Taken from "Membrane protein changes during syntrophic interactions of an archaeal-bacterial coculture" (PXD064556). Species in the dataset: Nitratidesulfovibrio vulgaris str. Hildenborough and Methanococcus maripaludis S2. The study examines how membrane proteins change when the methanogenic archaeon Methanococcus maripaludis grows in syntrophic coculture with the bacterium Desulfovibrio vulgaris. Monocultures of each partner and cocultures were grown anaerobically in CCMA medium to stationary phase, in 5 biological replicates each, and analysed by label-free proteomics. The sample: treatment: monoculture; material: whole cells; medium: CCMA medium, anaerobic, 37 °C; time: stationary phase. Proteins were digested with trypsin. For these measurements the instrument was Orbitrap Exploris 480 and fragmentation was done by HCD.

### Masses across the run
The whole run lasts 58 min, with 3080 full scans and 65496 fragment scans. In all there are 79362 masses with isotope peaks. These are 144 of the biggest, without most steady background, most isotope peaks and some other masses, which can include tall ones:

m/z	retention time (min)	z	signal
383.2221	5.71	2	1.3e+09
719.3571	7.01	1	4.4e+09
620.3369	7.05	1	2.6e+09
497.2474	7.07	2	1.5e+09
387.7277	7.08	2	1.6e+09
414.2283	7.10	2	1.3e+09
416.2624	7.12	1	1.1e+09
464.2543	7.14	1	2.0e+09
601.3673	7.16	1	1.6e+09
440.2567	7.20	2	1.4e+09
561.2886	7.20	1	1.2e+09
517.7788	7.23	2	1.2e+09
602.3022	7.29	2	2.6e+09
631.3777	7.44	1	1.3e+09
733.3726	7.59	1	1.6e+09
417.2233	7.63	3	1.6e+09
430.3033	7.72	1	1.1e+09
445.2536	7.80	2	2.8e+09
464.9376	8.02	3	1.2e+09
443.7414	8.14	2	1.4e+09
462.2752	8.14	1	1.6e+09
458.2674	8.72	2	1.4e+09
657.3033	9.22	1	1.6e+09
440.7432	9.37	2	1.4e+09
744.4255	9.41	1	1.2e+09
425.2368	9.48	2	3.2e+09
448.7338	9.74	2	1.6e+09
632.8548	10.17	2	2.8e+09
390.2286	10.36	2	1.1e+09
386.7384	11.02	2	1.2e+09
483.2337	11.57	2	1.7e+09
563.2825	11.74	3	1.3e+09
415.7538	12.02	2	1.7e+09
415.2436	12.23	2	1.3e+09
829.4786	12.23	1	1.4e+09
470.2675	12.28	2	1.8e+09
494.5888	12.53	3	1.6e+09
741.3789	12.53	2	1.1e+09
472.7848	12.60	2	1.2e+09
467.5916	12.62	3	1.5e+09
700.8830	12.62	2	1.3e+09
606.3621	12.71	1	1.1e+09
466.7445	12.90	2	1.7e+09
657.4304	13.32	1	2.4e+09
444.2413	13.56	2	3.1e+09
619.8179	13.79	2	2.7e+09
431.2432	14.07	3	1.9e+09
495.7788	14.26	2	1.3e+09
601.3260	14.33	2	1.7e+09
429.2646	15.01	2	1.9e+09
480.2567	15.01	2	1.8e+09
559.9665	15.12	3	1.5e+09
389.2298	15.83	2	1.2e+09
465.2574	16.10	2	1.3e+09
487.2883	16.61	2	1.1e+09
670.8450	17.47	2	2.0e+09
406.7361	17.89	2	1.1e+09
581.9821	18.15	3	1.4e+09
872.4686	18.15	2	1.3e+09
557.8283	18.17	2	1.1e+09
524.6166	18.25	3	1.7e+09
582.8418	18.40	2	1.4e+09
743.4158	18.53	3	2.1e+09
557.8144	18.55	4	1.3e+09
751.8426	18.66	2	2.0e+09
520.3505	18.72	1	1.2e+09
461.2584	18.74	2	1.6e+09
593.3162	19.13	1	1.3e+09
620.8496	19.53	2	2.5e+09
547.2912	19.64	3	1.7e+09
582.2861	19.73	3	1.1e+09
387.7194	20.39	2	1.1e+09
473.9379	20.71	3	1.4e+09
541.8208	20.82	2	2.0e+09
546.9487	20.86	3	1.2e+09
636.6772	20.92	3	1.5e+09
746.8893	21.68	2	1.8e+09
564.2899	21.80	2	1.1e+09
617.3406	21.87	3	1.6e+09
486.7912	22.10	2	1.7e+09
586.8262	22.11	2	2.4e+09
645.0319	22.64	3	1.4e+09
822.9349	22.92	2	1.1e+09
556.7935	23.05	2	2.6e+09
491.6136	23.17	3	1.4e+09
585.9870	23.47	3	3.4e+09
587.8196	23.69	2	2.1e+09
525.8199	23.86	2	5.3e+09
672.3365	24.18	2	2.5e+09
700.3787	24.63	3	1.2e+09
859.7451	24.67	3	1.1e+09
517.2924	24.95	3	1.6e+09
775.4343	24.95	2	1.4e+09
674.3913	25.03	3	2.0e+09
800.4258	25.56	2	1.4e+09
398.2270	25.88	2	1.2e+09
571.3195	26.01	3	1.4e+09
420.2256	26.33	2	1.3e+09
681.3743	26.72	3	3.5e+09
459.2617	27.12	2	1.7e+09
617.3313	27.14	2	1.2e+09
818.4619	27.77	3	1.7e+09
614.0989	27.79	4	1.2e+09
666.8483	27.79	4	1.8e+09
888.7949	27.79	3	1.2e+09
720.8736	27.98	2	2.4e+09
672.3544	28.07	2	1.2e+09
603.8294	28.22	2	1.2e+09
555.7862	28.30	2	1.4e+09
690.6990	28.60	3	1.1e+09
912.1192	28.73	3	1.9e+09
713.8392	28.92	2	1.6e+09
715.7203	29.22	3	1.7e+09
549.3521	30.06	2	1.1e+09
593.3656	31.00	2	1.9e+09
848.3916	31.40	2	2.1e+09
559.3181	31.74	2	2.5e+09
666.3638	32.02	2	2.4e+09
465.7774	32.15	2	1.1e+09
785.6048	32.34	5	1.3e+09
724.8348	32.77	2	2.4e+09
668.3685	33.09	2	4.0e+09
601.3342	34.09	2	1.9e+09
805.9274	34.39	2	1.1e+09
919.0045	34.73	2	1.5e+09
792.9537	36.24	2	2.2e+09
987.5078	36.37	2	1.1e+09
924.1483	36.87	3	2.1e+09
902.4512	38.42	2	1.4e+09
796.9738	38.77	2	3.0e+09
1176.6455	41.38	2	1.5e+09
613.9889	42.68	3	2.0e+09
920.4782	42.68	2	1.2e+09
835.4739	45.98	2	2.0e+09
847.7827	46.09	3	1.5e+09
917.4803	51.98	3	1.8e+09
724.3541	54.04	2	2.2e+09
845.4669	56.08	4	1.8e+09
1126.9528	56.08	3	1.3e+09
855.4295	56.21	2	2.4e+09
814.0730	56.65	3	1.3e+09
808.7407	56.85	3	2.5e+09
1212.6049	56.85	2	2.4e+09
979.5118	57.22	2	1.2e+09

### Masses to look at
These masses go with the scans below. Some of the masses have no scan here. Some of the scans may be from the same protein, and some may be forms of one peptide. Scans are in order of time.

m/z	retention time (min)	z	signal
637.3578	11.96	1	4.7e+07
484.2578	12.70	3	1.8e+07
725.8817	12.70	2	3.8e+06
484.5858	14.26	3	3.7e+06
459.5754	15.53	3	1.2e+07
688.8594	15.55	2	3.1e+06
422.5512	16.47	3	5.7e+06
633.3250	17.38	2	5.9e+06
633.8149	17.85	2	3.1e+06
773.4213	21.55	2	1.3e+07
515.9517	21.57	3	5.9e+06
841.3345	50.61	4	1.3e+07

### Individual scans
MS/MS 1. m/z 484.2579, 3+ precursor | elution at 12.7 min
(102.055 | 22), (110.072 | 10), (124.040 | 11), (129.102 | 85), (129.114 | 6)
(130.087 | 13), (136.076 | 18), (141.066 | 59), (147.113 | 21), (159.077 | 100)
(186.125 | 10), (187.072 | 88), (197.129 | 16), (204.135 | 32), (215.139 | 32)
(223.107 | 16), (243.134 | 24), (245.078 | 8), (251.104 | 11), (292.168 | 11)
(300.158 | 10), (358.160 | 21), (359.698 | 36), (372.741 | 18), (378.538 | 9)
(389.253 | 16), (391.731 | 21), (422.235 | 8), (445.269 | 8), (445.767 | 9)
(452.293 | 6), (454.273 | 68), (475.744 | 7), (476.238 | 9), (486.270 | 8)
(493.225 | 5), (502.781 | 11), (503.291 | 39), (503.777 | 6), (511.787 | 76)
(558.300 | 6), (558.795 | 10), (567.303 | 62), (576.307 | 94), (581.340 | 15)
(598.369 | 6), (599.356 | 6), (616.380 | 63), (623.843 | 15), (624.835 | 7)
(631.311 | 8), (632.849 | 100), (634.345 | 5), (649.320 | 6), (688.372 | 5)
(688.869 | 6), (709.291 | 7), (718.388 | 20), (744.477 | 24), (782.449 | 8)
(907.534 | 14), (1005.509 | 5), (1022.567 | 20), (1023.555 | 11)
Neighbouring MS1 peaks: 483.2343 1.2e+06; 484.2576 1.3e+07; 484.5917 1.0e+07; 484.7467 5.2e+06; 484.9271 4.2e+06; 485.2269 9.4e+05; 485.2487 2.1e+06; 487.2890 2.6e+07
Fragment ions:
ion	m/z
y1 +K	147.113
y2 +G	204.135
y4 +GK	389.253
y5 +N	503.291
y6 +L	616.380
y7 +K	744.477
y7^2+	372.741
y8 +Y	907.534
y8^2+	454.273
y9 +D	1022.567
y9^2+	511.787
y10^2+ +E	576.307
y11^2+ +L	632.849
y11^3+	422.235
b2 +GE	187.072
b3 +L	300.158
y1-H2O	129.102
y1-NH3	130.087
y2-H2O	186.125
y5-NH3	486.270
y6-NH3	599.356
y9-H2O^2+	502.781
y10-H2O^2+	567.303
y11-H2O^2+	623.843
y12-H2O^2+	688.372
a2	159.077
internal EL-CO	215.139
internal EL	243.134
internal ED	245.078
internal YK	292.168
internal LED	358.160
E immonium	102.055
Y immonium	136.076
y12-H2O^2+ iso1	688.869
Proposed sequence: GELEDYKLNGKGK
P(correct): 99%

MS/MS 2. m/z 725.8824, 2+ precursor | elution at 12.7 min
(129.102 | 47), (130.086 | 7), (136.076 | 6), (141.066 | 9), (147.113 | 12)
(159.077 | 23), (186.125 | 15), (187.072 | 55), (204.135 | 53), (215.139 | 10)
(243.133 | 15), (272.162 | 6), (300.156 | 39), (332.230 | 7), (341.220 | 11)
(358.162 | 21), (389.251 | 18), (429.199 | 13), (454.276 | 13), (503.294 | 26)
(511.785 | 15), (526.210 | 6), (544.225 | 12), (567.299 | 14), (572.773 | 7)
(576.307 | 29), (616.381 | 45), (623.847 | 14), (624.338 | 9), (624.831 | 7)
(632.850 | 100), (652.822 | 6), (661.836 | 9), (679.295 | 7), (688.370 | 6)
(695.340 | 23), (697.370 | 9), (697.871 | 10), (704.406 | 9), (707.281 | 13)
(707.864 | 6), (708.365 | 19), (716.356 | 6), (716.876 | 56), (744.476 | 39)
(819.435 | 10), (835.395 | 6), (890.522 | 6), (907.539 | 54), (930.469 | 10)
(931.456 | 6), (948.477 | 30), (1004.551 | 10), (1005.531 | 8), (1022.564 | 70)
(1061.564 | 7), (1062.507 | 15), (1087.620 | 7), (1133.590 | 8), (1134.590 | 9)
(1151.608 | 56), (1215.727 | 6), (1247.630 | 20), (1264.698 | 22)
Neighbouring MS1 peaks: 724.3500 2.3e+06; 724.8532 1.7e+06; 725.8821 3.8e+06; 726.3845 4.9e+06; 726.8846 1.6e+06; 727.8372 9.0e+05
Same neutral mass as scan 1, in a different charge state and at about the same time. Shared peaks include that scan's y6, y7, y8, y8^2+, y9, y9^2+, y10^2+ and y11^2+.
Fragment ions:
ion	m/z
y1 +K	147.113
y2 +G	204.135
y3 +K	332.230
y4 +G	389.251
y5 +N	503.294
y6 +L	616.381
y7 +K	744.476
y8 +Y	907.539
y8^2+	454.276
y9 +D	1022.564
y9^2+	511.785
y10 +E	1151.608
y10^2+	576.307
y11 +L	1264.698
y11^2+	632.850
y12^2+ +E	697.370
b2 +GE	187.072
b3 +L	300.156
b4 +E	429.199
b5 +D	544.225
b8 +YKL	948.477
b9 +N	1062.507
b11 +GK	1247.630
y1-H2O	129.102
y1-NH3	130.086
y2-H2O	186.125
y9-H2O	1004.551
y9-NH3	1005.531
y10-H2O	1133.590
y10-NH3	1134.590
y10-H2O^2+	567.299
y11-H2O^2+	623.847
y11-NH3^2+	624.338
y12-H2O^2+	688.370
b5-H2O	526.210
a2	159.077
a3	272.162
prec-H2O^2+	716.876
internal EL-CO	215.139
internal EL	243.133
internal LED	358.162
Y immonium	136.076
y12^2+ iso1	697.871
Proposed sequence: GELEDYKLNGKGK
P(correct): 99%

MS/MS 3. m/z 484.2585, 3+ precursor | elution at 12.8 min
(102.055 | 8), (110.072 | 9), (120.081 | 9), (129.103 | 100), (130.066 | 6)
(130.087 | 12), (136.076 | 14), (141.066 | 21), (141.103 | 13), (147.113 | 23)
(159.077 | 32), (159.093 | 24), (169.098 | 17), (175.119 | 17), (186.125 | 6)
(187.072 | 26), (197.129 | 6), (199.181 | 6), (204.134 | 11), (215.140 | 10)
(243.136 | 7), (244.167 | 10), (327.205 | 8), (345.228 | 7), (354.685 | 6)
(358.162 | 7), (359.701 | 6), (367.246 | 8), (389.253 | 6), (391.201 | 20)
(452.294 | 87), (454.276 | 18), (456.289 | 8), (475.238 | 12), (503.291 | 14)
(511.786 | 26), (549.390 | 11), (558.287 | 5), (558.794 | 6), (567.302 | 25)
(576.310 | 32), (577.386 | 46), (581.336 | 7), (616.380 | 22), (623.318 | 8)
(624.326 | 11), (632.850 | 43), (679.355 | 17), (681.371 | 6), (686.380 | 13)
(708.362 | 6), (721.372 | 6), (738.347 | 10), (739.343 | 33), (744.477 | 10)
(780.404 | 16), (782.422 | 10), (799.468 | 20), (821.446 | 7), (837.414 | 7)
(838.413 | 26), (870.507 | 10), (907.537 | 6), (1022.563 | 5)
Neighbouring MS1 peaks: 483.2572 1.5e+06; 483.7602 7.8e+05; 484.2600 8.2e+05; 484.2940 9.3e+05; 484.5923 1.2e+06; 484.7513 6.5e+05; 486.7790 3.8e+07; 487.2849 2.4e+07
Same precursor as scan 1 and at about the same time. The peaks in common include scan 1's y6, y7, y8, y8^2+, y9, y9^2+, y10^2+ and y11^2+.
Fragment ions:
ion	m/z
y1 +K	147.113
y2 +G	204.134
y4 +GK	389.253
y5 +N	503.291
y6 +L	616.380
y7 +K	744.477
y8 +Y	907.537
y8^2+	454.276
y9 +D	1022.563
y9^2+	511.786
y10^2+ +E	576.310
y11^2+ +L	632.850
b2 +GE	187.072
b11^2+	624.326
y1-H2O	129.103
y1-NH3	130.087
y2-H2O	186.125
y10-H2O^2+	567.302
a2	159.077
internal LED	358.162
E immonium	102.055
Y immonium	136.076
Proposed sequence: GELEDYKLNGKGK
P(correct): 99%

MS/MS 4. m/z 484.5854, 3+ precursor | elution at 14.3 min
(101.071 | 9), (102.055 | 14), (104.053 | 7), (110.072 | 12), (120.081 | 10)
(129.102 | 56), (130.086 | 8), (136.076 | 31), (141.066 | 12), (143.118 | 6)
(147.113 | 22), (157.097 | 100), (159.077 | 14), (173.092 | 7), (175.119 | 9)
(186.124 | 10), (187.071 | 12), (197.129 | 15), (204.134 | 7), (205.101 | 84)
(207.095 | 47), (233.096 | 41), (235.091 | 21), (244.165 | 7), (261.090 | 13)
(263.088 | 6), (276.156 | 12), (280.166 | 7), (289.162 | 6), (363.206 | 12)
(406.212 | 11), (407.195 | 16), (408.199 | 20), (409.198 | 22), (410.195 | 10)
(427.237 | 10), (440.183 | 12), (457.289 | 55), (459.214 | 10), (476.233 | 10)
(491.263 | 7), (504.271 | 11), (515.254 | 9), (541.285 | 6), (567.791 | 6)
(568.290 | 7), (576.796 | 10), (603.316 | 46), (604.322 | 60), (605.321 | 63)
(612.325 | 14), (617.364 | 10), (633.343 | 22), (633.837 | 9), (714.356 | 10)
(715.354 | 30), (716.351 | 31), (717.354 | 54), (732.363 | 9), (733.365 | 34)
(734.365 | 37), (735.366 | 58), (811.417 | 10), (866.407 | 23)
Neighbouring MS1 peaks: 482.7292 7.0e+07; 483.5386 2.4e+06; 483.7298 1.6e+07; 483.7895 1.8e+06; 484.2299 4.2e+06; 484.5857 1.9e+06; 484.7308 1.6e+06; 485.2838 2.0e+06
Against scan 3, this peptide measures about 0.98 Da heavier. Recurring here: scan 3's b2, y1 and y2. Moved by the same mass, divided by the ion's charge: scan 3's y5 to 504.271, y6 to 617.364, y10^2+ to 576.796, y11^2+ to 633.343.
Fragment ions:
ion	m/z
y1 +K	147.113
y2 +G	204.134
y5 +N[+0.9840]GK	504.271
y6 +L	617.364
y10^2+	576.796
y11^2+ +L	633.343
b2 +GE	187.071
y1-H2O	129.102
y1-NH3	130.086
y2-H2O	186.124
y10-H2O^2+	567.791
y10-NH3^2+	568.290
b7-H2O^2+	409.198
a2	159.077
E immonium	102.055
Y immonium	136.076
Proposed sequence: GELEDYKLN[+0.9840]GKGK
P(correct): 65%

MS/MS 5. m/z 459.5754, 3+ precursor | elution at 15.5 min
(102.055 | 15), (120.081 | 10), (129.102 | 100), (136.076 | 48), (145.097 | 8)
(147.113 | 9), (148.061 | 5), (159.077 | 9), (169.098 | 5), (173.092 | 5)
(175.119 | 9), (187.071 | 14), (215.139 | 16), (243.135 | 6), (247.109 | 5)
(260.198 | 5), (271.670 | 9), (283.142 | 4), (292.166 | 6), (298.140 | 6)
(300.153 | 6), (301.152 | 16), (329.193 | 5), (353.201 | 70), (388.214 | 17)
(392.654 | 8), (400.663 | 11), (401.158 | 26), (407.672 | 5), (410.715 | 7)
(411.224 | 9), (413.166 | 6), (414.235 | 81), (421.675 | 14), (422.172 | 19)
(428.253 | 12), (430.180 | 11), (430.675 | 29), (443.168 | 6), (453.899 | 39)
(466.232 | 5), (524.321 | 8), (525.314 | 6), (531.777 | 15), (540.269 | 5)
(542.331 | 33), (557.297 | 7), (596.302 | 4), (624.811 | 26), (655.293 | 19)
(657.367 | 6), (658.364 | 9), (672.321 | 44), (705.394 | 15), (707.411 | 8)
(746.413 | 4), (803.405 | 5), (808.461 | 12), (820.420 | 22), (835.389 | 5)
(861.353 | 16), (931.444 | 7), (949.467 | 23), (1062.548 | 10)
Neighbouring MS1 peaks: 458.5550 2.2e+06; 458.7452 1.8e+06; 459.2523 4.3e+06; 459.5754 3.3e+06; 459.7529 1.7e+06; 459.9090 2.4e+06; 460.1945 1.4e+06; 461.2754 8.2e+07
Fragment ions:
ion	m/z
y1 +K	147.113
y3 +N[-17.0265]G	301.152
y4 +L	414.235
y5 +K	542.331
y5^2+	271.670
y6 +Y	705.394
y6^2+	353.201
y7 +D	820.420
y7^2+	410.715
y8 +E	949.467
y9 +L	1062.548
y9^2+	531.777
y10^2+ +E	596.302
y11^2+ +G	624.811
b4	428.253
b5 +E	557.297
b6 +D	672.321
b7 +Y	835.389
y1-H2O	129.102
y3-H2O	283.142
y8-H2O^2+	466.232
b2-NH3	169.098
b3-NH3	298.140
b4-NH3	411.224
b5-NH3	540.269
b6-NH3	655.293
prec-NH3^3+	453.899
internal GE-CO	159.077
internal GE	187.071
internal EL-CO	215.139
internal EL	243.135
internal YK	292.166
E immonium	102.055
Y immonium	136.076
Proposed sequence: KGELEDYKLN[-17.0265]GK
P(correct): 70%

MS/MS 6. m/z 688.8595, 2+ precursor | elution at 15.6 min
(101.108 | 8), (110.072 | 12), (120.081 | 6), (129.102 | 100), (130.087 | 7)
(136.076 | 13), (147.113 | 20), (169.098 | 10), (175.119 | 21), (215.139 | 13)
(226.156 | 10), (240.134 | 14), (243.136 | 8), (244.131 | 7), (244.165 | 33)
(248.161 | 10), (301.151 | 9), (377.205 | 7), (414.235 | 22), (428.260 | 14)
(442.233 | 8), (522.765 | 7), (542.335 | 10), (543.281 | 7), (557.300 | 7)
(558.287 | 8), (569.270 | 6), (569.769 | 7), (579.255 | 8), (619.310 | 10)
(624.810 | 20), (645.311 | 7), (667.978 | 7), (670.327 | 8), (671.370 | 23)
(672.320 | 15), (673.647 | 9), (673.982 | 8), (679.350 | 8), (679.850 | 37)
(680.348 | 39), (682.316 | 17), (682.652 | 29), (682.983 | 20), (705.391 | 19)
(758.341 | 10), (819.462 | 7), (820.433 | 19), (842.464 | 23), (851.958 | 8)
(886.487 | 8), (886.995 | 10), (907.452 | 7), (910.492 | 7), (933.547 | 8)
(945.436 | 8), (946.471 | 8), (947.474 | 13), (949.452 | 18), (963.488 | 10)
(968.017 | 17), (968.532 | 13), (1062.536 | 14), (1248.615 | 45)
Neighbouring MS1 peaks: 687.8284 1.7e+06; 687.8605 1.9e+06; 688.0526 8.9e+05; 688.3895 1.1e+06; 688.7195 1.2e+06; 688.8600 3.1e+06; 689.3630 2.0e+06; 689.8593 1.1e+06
Fragment ions:
ion	m/z
y1 +K	147.113
y3 +N[-17.0265]G	301.151
y4 +L	414.235
y5 +K	542.335
y6 +Y	705.391
y7 +D	820.433
y8 +E	949.452
y9 +L	1062.536
y11 +GE	1248.615
y11^2+	624.810
b5	557.300
b6 +D	672.320
b8 +YK	963.488
y1-H2O	129.102
y1-NH3	130.087
y9-H2O^2+	522.765
b2-NH3	169.098
a1	101.108
prec-H2O^2+	679.850
prec-NH3^2+	680.348
Y immonium	136.076
Proposed sequence: KGELEDYKLN[-17.0265]GK
P(correct): 70%

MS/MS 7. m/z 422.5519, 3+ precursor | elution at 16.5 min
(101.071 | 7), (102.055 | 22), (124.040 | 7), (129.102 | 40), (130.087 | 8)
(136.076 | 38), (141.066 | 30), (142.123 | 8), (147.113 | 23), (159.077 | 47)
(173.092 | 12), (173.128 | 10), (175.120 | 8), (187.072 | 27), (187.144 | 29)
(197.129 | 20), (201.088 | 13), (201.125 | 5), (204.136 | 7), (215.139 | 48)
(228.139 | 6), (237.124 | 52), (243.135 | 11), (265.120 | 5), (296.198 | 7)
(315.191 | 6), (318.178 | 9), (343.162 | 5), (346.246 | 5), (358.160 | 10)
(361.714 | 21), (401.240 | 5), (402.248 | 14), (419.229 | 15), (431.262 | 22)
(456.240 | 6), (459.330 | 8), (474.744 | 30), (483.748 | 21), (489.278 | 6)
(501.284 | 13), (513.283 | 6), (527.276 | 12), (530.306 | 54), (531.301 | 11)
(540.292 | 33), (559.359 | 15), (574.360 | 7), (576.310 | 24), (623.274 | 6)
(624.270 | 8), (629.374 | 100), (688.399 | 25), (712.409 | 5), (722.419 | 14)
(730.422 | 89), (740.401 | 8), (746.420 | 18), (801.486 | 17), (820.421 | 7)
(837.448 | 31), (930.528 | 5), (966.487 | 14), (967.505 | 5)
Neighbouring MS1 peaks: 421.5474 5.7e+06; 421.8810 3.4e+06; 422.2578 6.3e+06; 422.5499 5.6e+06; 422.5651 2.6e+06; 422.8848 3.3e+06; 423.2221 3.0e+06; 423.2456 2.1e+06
Relative to scan 2, this peptide measures about 185.12 Da lighter. Shared peaks include that scan's b2, y1 and y2. Moved by the same mass, divided by the ion's charge: that scan's y5 to 318.178 (y3 here), y6 to 431.262 (y4 here), y7 to 559.359 (y5 here), y8 to 722.419 (y6 here), y8^2+ to 361.714 (y6^2+ here).
Fragment ions:
ion	m/z
y1 +K	147.113
y2 +G	204.136
y3 +N	318.178
y4 +L	431.262
y5 +K	559.359
y6 +Y	722.419
y6^2+	361.714
y7 +D	837.448
y7^2+	419.229
y8 +E	966.487
y8^2+	483.748
y9^2+ +L	540.292
b2 +GE	187.072
y1-H2O	129.102
y1-NH3	130.087
y7-NH3	820.421
a2	159.077
internal LED	358.160
E immonium	102.055
Y immonium	136.076
Proposed sequence: GELEDYKLNGK
P(correct): 99%
Likely interfering peptide: TYAEINDLKAK (3+), giving b2 265.120, y3 346.246, y4 459.330, y5 574.360, y6 688.399, y7 801.486, y8 930.528

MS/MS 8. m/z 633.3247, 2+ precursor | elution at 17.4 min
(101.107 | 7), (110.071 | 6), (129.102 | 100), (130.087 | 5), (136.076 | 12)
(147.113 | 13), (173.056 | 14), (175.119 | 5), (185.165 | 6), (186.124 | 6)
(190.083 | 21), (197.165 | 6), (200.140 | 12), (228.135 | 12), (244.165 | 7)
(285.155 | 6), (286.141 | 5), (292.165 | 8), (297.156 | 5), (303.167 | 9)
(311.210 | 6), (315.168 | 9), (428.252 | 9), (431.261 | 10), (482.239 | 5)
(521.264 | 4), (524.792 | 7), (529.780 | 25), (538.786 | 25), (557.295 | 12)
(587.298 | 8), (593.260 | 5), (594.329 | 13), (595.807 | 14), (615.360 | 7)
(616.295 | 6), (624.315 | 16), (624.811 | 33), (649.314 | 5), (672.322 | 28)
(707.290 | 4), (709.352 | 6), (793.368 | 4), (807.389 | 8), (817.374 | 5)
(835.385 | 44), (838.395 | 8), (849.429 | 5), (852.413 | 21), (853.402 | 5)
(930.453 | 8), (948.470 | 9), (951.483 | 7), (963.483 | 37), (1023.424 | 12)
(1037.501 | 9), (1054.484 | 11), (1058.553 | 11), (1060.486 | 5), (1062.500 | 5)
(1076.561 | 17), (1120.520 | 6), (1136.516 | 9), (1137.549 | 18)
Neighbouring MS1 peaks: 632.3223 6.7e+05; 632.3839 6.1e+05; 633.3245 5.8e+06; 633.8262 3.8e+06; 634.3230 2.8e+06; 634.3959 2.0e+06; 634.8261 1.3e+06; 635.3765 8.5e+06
Relative to scan 2, the neutral mass is about 185.12 Da lighter. The peaks in common include scan 2's b8 and y1. Moved by the same mass: scan 2's y6 to 431.261 (y4 here).
Fragment ions:
ion	m/z
y1 +K	147.113
y4 +LNG	431.261
b6	707.290
b7 +K	835.385
b8 +L	948.470
y1-H2O	129.102
y1-NH3	130.087
y2-H2O	186.124
y10-H2O^2+	595.807
b7-H2O	817.374
b8-H2O	930.453
a7	807.389
prec-H2O^2+	624.315
prec-NH3^2+	624.811
internal LNG	285.155
K immonium	101.107
Y immonium	136.076
Proposed sequence: GELEDYKLNGK
P(correct): 99%

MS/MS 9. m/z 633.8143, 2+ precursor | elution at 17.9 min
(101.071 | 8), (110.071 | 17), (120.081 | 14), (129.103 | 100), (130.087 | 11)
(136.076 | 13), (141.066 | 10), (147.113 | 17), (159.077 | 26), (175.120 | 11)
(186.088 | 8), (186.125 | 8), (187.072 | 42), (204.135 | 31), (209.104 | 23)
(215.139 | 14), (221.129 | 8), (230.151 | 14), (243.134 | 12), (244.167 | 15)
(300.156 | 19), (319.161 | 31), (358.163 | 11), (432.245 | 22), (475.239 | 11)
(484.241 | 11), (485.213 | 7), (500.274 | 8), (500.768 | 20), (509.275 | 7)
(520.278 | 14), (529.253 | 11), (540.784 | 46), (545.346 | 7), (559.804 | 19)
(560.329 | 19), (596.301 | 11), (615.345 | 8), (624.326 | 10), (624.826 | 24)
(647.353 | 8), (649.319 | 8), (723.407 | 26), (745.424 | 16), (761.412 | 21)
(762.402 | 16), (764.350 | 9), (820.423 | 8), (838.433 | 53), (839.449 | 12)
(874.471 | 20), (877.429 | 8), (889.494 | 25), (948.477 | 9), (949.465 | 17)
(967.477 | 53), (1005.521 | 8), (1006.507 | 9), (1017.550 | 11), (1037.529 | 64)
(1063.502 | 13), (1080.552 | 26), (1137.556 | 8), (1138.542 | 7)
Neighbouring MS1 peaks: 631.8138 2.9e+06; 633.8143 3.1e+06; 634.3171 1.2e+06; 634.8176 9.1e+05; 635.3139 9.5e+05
Relative to scan 8, this peptide measures about 0.98 Da heavier. Recurring here: scan 8's b8 and y1. Moved by the same mass: scan 8's y4 to 432.245.
Fragment ions:
ion	m/z
y1 +K	147.113
y2 +G	204.135
y3 +N[+0.9840]	319.161
y4 +L	432.245
y6 +YK	723.407
y7 +D	838.433
y8 +E	967.477
y8^2+	484.241
y9 +L	1080.552
y9^2+	540.784
b2 +GE	187.072
b3 +L	300.156
b8	948.477
b9 +N[+0.9840]	1063.502
y1-H2O	129.103
y1-NH3	130.087
y2-H2O	186.125
y7-H2O	820.423
y8-H2O	949.465
y8-H2O^2+	475.239
y10-H2O^2+	596.301
a2	159.077
internal EL-CO	215.139
internal EL	243.134
internal LED	358.163
internal DYKL	520.278
Y immonium	136.076
Proposed sequence: GELEDYKLN[+0.9840]GK
P(correct): 99%

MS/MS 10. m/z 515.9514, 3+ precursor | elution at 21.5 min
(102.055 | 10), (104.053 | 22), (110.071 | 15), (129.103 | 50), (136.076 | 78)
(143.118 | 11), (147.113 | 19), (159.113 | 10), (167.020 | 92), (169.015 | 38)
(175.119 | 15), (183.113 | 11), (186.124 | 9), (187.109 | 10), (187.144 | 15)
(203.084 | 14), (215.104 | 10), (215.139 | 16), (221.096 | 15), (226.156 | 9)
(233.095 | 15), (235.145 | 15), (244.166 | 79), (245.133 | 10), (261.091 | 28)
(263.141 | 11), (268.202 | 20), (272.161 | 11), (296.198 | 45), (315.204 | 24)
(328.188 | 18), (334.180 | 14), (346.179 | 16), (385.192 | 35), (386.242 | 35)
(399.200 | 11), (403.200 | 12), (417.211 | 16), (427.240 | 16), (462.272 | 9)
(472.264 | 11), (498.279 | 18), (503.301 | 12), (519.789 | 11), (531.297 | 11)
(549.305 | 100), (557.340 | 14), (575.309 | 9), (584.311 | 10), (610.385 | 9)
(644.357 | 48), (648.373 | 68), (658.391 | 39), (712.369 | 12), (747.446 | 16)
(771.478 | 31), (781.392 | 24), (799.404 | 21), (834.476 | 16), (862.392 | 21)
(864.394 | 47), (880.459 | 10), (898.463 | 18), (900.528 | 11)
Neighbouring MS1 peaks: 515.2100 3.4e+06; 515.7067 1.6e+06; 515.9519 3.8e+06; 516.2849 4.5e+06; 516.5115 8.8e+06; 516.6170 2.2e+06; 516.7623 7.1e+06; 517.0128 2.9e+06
Fragment ions:
ion	m/z
y1 +K	147.113
y2 +P	244.166
y3 +A	315.204
y4 +A	386.242
y6 +VY	648.373
y7 +V	747.446
y8 +S	834.476
b2 +GK	186.124
b5 +VYT	549.305
b6 +Y	712.369
b7 +S	799.404
b8 +V	898.463
y1-H2O	129.103
y2-H2O	226.156
b5-H2O	531.297
b7-H2O	781.392
b8-H2O	880.459
internal VYA	334.180
internal YAAP	403.200
Y immonium	136.076
Proposed sequence: GKVYTYSVVYAAPK
P(correct): 99%

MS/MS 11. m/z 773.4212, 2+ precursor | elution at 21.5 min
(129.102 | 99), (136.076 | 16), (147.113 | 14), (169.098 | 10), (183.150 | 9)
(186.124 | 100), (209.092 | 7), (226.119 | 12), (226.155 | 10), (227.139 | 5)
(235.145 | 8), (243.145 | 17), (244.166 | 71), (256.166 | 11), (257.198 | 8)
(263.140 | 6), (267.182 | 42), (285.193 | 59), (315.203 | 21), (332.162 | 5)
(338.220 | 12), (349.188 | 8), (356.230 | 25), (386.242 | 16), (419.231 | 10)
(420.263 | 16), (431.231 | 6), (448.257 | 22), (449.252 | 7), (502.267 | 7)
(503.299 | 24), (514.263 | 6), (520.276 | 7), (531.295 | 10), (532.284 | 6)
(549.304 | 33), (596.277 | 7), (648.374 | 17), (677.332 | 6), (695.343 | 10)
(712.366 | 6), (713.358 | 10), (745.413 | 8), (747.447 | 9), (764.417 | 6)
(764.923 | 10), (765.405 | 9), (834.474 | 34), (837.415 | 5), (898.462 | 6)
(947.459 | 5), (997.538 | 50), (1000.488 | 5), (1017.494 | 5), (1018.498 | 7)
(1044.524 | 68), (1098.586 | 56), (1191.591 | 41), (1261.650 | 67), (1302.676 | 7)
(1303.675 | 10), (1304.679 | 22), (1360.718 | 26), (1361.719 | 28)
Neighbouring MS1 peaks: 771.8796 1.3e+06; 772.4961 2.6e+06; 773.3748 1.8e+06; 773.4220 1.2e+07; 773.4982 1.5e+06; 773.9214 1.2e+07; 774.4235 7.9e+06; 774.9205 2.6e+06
The same neutral mass as scan 10, at another charge and at about the same time. The peaks in common include scan 10's b8, y1, y2, y3, y4, y6, y7 and y8.
Fragment ions:
ion	m/z
y1 +K	147.113
y2 +P	244.166
y3 +A	315.203
y4 +A	386.242
y6 +VY	648.374
y7 +V	747.447
y8 +S	834.474
y10 +TY	1098.586
y11 +Y	1261.650
y12 +V	1360.718
b2 +GK	186.124
b3 +V	285.193
b4 +Y	448.257
b5 +T	549.304
b6 +Y	712.366
b8 +SV	898.462
b9 +V	997.538
b12 +YAA	1302.676
y1-H2O	129.102
y2-H2O	226.155
y2-NH3	227.139
b2-NH3	169.098
b3-H2O	267.182
b4-NH3	431.231
b5-H2O	531.295
b6-NH3	695.343
a3	257.198
a4	420.263
prec-H2O^2+	764.417
internal VY-CO	235.145
internal VY	263.140
Y immonium	136.076
prec-H2O^2+ iso1	764.923
b12 iso1	1303.675
y12 iso1	1361.719
Proposed sequence: GKVYTYSVVYAAPK
P(correct): 99%

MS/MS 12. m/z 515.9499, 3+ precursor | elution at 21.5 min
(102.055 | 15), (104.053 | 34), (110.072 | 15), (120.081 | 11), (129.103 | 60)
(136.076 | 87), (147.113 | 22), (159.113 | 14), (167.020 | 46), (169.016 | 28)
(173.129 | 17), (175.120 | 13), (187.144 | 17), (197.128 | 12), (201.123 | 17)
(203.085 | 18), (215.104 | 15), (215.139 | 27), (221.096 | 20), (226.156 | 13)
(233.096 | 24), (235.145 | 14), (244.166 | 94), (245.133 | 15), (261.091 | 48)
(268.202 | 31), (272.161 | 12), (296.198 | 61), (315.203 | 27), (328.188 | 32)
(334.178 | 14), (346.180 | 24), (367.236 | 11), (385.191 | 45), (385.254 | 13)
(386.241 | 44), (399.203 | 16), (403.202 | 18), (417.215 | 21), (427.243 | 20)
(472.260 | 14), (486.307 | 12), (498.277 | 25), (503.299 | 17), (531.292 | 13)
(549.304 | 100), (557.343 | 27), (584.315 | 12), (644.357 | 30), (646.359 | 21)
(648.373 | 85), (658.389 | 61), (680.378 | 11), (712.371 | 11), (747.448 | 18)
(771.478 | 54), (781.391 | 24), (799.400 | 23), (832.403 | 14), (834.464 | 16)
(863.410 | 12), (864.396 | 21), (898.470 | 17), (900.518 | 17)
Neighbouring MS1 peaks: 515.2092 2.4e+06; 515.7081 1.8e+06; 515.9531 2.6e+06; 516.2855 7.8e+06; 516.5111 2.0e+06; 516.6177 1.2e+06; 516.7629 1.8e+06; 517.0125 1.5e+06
The same neutral mass as scan 11, in a different charge state and at about the same time. Shared peaks include scan 11's b6, b8, y1, y2, y3, y4, y6 and y7.
Fragment ions:
ion	m/z
y1 +K	147.113
y2 +P	244.166
y3 +A	315.203
y4 +A	386.241
y6 +VY	648.373
y7 +V	747.448
b5	549.304
b6 +Y	712.371
b7 +S	799.400
b8 +V	898.470
y1-H2O	129.103
y2-H2O	226.156
b5-H2O	531.292
b7-H2O	781.391
internal VYA	334.178
Y immonium	136.076
Proposed sequence: GKVYTYSVVYAAPK
P(correct): 99%

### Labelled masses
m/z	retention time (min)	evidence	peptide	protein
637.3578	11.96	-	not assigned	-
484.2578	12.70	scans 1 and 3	GELEDYKLNGKGK	Transcriptional regulator (Q6LXY1)
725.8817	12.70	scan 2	GELEDYKLNGKGK	Transcriptional regulator (Q6LXY1)
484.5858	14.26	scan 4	GELEDYKLN[+0.9840]GKGK (uncertain)	Transcriptional regulator (Q6LXY1), if the peptide is right
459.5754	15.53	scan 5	KGELEDYKLN[-17.0265]GK (uncertain)	Transcriptional regulator (Q6LXY1), if the peptide is right
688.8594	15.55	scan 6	KGELEDYKLN[-17.0265]GK (uncertain)	Transcriptional regulator (Q6LXY1), if the peptide is right
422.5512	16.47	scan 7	GELEDYKLNGK	Transcriptional regulator (Q6LXY1)
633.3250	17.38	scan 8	GELEDYKLNGK	Transcriptional regulator (Q6LXY1)
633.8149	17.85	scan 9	GELEDYKLN[+0.9840]GK	Transcriptional regulator (Q6LXY1)
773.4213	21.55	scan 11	GKVYTYSVVYAAPK	Transcriptional regulator (Q6LXY1)
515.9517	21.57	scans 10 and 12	GKVYTYSVVYAAPK	Transcriptional regulator (Q6LXY1)
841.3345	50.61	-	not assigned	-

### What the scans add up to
- Scans 1, 2, 3, 7, 8, 9, 10, 11 and 12: 3 peptides of Transcriptional regulator (MMP1213, Q6LXY1). These scans cover residues 41-65 of its 130 residues. Scans 4, 5 and 6 may belong here too.